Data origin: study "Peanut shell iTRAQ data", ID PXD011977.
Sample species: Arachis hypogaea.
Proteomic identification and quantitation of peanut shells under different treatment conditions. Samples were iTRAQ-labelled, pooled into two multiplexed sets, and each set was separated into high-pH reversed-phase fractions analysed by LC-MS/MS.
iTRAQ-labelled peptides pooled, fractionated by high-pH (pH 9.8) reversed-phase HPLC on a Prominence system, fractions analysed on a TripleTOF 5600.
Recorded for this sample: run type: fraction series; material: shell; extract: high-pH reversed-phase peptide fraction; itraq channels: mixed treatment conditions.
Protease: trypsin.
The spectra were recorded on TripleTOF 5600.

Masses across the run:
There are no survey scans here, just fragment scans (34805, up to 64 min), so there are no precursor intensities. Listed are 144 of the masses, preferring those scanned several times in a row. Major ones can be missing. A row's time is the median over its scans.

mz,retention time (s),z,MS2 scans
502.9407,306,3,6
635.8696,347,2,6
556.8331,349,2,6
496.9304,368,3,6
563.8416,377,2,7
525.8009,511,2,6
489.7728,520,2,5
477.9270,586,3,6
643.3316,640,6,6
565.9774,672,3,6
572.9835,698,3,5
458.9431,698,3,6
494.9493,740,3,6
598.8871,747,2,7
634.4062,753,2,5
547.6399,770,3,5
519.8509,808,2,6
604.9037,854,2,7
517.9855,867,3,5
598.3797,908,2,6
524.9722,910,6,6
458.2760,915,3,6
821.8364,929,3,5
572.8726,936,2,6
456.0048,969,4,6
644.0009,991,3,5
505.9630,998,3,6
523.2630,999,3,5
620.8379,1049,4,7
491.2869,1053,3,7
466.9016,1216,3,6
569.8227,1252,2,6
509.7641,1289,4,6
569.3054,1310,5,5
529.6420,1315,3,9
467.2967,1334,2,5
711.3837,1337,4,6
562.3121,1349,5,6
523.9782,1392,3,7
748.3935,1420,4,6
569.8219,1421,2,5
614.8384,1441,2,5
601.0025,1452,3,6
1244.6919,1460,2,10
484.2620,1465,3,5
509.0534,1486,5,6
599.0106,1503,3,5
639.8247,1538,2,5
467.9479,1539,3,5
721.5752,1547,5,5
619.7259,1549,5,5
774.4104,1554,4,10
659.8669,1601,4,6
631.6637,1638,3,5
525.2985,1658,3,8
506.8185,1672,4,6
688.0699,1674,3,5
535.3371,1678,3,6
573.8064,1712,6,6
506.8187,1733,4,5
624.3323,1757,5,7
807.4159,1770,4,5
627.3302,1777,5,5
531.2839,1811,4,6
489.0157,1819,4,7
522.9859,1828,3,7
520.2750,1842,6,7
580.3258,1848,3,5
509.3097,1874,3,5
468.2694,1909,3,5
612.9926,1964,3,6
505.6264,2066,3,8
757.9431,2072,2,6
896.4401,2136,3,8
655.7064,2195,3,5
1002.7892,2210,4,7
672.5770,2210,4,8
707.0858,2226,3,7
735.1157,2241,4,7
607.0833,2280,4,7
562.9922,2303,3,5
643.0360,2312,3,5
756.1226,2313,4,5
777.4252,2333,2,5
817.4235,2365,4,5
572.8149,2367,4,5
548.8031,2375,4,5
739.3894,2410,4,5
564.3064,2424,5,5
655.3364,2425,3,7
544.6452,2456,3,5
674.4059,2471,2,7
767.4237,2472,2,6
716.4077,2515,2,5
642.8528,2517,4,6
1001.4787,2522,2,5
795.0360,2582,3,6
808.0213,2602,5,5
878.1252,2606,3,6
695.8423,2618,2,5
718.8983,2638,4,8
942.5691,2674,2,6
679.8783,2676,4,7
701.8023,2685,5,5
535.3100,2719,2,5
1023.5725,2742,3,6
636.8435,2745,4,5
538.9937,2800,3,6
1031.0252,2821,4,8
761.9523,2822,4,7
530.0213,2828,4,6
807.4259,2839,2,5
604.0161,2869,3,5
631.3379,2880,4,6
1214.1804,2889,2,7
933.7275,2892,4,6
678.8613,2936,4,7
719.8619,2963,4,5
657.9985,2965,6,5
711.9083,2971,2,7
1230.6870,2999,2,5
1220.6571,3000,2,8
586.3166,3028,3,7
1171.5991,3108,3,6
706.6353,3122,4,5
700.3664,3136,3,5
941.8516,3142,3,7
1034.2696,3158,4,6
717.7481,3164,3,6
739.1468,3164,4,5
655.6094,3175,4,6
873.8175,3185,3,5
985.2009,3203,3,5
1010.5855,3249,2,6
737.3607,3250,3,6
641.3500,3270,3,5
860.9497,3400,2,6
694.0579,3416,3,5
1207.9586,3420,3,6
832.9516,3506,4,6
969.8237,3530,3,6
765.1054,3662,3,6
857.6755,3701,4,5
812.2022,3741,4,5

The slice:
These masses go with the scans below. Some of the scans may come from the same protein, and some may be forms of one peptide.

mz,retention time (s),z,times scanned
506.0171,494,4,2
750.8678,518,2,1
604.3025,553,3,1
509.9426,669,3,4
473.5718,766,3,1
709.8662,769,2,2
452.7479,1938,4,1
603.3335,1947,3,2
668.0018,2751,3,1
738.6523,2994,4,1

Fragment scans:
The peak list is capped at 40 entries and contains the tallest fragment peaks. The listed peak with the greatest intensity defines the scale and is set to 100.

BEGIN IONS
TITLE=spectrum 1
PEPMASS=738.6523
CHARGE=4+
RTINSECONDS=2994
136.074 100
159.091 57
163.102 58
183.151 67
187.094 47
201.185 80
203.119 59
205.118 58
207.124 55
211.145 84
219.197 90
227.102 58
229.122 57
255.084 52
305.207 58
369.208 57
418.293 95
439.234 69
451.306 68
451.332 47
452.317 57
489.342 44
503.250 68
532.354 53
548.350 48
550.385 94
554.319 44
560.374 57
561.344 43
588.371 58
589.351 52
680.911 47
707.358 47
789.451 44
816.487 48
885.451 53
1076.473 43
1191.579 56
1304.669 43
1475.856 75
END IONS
Labelled peaks:
550.39: y2
418.29: b1
489.34: b2
560.37: b3
1191.58: b8
1304.67: b9
503.25: PIYE internal
136.07: immonium Y
159.09: immonium W
Candidate: [iTRAQ8plex]-IAAWN[Deamidated]SDQLPIYEPGLDNVVK[iTRAQ8plex]
Assignment confidence: 0.30
Other contenders: [iTRAQ8plex]-IAAWNSDQ[Deamidated]LPIYEPGLDNVVK[iTRAQ8plex] - 0.10; other - 0.60

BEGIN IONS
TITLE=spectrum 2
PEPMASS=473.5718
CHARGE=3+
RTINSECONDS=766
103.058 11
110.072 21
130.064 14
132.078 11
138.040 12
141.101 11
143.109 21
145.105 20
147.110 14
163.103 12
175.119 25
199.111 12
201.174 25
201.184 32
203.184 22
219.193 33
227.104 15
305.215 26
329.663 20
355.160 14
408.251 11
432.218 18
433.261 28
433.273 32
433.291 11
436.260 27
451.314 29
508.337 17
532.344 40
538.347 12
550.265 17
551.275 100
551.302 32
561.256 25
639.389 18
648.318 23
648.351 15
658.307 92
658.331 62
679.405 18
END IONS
Labelled peaks:
175.12: y1
432.22: y3
561.26: y4
658.31: y5
329.66: y5^2
436.26: b1
551.28: b2
648.32: b3
408.25: a1
355.16: PEQ internal
Candidate: [iTRAQ8plex]-MDPLPEQER
Assignment confidence: 0.99
Other contenders: none close

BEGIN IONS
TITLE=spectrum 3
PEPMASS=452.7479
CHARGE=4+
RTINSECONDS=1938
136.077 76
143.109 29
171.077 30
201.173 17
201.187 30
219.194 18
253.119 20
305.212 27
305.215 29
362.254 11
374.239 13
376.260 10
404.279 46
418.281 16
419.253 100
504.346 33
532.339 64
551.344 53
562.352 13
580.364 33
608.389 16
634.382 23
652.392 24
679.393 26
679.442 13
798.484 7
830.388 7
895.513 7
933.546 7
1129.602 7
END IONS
Labelled peaks:
580.36: y2
679.44: y3
895.51: y5
419.25: b1
532.34: b2
1129.60: b7
562.35: y2-H2O
504.35: a2
305.22: cleaved tag
Candidate: [iTRAQ8plex]-NLFFSTDVEK[iTRAQ8plex]
Assignment confidence: 0.98
Other contenders: none close

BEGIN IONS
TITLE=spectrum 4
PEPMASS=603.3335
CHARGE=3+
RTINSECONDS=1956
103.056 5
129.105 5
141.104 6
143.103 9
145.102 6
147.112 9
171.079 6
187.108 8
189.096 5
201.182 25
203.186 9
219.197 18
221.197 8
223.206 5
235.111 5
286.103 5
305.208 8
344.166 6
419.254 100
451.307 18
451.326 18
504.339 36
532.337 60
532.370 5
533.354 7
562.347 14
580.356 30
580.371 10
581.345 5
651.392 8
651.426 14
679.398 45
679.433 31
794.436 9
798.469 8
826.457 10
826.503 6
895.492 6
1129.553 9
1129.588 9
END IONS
The same neutral mass as scan 3, at another charge and at about the same time. The peaks in common include scan 3's b1, b2, b7, y2 and y3.
Labelled peaks:
451.33: y1
580.36: y2
679.43: y3
895.49: y5
419.25: b1
532.34: b2
679.40: b3
1129.59: b7
562.35: y2-H2O
504.34: a2
651.43: a3
Candidate: [iTRAQ8plex]-NLFFSTDVEK[iTRAQ8plex]
Assignment confidence: 0.99
Other contenders: none close

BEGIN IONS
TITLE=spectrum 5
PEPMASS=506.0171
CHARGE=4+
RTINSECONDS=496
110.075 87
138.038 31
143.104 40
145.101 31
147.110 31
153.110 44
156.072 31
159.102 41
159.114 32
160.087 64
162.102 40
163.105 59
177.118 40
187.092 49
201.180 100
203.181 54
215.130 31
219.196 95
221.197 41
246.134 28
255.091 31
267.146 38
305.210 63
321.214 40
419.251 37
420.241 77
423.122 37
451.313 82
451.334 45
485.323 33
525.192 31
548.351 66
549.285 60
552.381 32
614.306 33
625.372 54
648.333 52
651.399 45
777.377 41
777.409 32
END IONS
Labelled peaks:
451.31: y1
420.24: b1
614.31: b8^2
777.38: b11-NH3^2
305.21: cleaved tag
Candidate: [iTRAQ8plex]-DLQGQHDELETK[iTRAQ8plex]
Assignment confidence: 0.90
Other contenders: none close

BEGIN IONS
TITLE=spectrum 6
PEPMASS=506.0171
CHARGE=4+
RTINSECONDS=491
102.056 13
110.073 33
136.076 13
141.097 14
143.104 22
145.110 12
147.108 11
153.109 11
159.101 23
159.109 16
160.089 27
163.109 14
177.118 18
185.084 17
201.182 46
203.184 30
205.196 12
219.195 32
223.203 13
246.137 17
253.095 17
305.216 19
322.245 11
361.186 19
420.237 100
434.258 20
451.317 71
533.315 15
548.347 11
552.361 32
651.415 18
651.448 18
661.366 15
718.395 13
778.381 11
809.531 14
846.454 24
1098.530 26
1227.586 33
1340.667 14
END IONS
Labelled peaks:
451.32: y1
552.36: y2
420.24: b1
533.32: b2
661.37: b3
718.40: b4
846.45: b5
1098.53: b7
1227.59: b8
1340.67: b9
102.06: immonium E
110.07: immonium H
Candidate: [iTRAQ8plex]-DLQGQHDELETK[iTRAQ8plex]
Assignment confidence: 0.99
Other contenders: none close

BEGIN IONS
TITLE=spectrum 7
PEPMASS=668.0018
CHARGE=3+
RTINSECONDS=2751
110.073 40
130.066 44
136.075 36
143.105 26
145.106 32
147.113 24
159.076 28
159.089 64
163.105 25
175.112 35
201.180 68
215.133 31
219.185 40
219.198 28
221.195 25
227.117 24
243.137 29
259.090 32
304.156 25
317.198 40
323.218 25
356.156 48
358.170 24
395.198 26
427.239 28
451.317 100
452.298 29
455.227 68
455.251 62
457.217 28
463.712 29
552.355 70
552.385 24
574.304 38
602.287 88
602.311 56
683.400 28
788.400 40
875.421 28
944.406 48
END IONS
Labelled peaks: none
Candidate: none found

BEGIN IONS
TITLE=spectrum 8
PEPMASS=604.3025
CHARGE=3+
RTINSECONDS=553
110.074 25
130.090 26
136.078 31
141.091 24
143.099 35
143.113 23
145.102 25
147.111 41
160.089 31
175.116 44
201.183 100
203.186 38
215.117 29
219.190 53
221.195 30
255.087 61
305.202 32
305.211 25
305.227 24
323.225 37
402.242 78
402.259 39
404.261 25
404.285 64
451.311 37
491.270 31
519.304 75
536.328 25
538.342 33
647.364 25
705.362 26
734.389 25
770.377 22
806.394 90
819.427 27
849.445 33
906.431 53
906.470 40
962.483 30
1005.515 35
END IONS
Labelled peaks:
175.12: y1
402.24: y4
705.36: y7
806.39: y8
962.48: y10
404.29: b1
519.30: b2
647.36: b3
734.39: b4
906.43: b6
1005.52: b7
215.12: y2-NH3
305.21: cleaved tag
Candidate: [iTRAQ8plex]-VDQSDGVTTSDGIGR
Assignment confidence: 0.99
Other contenders: none close

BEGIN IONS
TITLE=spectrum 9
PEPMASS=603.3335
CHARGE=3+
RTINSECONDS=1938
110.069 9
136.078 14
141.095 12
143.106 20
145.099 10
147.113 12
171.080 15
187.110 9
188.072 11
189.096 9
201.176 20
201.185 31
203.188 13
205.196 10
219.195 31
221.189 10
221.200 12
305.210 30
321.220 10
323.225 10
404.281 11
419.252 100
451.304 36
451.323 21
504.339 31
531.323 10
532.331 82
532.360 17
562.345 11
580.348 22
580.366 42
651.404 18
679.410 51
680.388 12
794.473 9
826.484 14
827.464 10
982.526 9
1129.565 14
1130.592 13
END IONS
Same precursor as scan 4 and at about the same time. Shared peaks include that scan's b1, b2, b3, b7, y1 and y2.
Labelled peaks:
451.32: y1
580.37: y2
982.53: y6
419.25: b1
532.33: b2
679.41: b3
826.48: b4
1129.57: b7
562.35: y2-H2O
504.34: a2
651.40: a3
305.21: cleaved tag
Candidate: [iTRAQ8plex]-NLFFSTDVEK[iTRAQ8plex]
Assignment confidence: 0.99
Other contenders: none close

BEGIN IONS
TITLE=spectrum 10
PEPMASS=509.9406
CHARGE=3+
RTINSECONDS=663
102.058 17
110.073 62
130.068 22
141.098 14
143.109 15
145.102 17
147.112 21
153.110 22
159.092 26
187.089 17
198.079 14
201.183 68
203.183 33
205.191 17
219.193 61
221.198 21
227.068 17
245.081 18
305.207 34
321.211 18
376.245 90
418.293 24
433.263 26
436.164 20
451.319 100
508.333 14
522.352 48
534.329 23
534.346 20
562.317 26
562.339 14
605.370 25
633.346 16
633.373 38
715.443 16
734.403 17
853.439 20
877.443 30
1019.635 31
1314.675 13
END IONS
Labelled peaks:
451.32: y1
522.35: y2
376.25: b1
562.34: b2
633.37: b3
877.44: b5
534.33: a2
605.37: a3
159.09: immonium W
Candidate: [iTRAQ8plex]-AWAEDEAK[iTRAQ8plex]
Assignment confidence: 0.90
Other contenders: none close

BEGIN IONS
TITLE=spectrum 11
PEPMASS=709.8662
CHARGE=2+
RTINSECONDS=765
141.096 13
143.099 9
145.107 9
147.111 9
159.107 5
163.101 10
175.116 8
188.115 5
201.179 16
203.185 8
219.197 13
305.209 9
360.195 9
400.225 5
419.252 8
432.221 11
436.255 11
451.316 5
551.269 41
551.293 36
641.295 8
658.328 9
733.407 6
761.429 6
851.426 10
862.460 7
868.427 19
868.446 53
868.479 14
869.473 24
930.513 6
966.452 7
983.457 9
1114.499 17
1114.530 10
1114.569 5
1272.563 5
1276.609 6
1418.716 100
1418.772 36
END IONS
The same neutral mass as scan 2, in a different charge state and at about the same time. The peaks in common include that scan's b1, y1 and y3.
Labelled peaks:
175.12: y1
432.22: y3
658.33: y5
868.45: y7
436.26: b1
761.43: b4
641.30: y5-NH3
851.43: y7-NH3
966.45: y8-NH3
Candidate: [iTRAQ8plex]-MDPLPEQER
Assignment confidence: 0.98
Other contenders: none close

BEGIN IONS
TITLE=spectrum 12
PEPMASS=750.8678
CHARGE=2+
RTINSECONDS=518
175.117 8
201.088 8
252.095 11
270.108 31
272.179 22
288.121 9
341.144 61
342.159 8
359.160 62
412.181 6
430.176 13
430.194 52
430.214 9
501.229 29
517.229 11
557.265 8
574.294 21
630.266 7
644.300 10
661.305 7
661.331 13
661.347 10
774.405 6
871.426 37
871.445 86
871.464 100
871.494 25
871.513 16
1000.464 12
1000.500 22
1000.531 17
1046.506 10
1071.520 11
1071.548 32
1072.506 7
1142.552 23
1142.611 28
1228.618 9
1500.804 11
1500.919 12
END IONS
Labelled peaks:
175.12: y1
574.29: y5
661.33: y6
774.41: y7
871.46: y8
1000.50: y9
1071.55: y10
201.09: b2
288.12: b3
359.16: b4
430.19: b5
501.23: b6
630.27: b7
557.27: y5-NH3
644.30: y6-NH3
270.11: b3-H2O
341.14: b4-H2O
412.18: b5-H2O
Candidate: [Acetyl]-ASSAAAEPISPSNTR
Assignment confidence: 0.99
Other contenders: none close

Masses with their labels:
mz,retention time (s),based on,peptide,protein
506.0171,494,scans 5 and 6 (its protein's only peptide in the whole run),[iTRAQ8plex]-DLQGQHDELETK[iTRAQ8plex],Nucleosome assembly protein (A0A445BV67) (rests on one peptide)
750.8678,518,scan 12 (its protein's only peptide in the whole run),[Acetyl]-ASSAAAEPISPSNTR,"3-hydroxyisobutyrate dehydrogenase-like 1, mitochondrial (A0A445DY80) (rests on one peptide)"
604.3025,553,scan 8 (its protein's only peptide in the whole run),[iTRAQ8plex]-VDQSDGVTTSDGIGR,Uncharacterized protein (A0A445EEW4) (rests on one peptide)
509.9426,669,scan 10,[iTRAQ8plex]-AWAEDEAK[iTRAQ8plex],SLH domain-containing protein (A0A444YXI4)
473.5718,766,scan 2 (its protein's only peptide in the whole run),[iTRAQ8plex]-MDPLPEQER,Protein arginine N-methyltransferase (A0A444XYC2) (rests on one peptide)
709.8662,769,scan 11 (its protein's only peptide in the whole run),[iTRAQ8plex]-MDPLPEQER,Protein arginine N-methyltransferase (A0A444XYC2) (rests on one peptide)
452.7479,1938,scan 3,[iTRAQ8plex]-NLFFSTDVEK[iTRAQ8plex],UDP-glucose 6-dehydrogenase (A0A445B2V7)
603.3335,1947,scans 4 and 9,[iTRAQ8plex]-NLFFSTDVEK[iTRAQ8plex],UDP-glucose 6-dehydrogenase (A0A445B2V7)
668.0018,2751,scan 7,not assigned,-
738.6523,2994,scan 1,[iTRAQ8plex]-IAAWN[Deamidated]SDQLPIYEPGLDNVVK[iTRAQ8plex] (only a guess),"UDP-glucose 6-dehydrogenase (A0A445B2V7), if the peptide is right"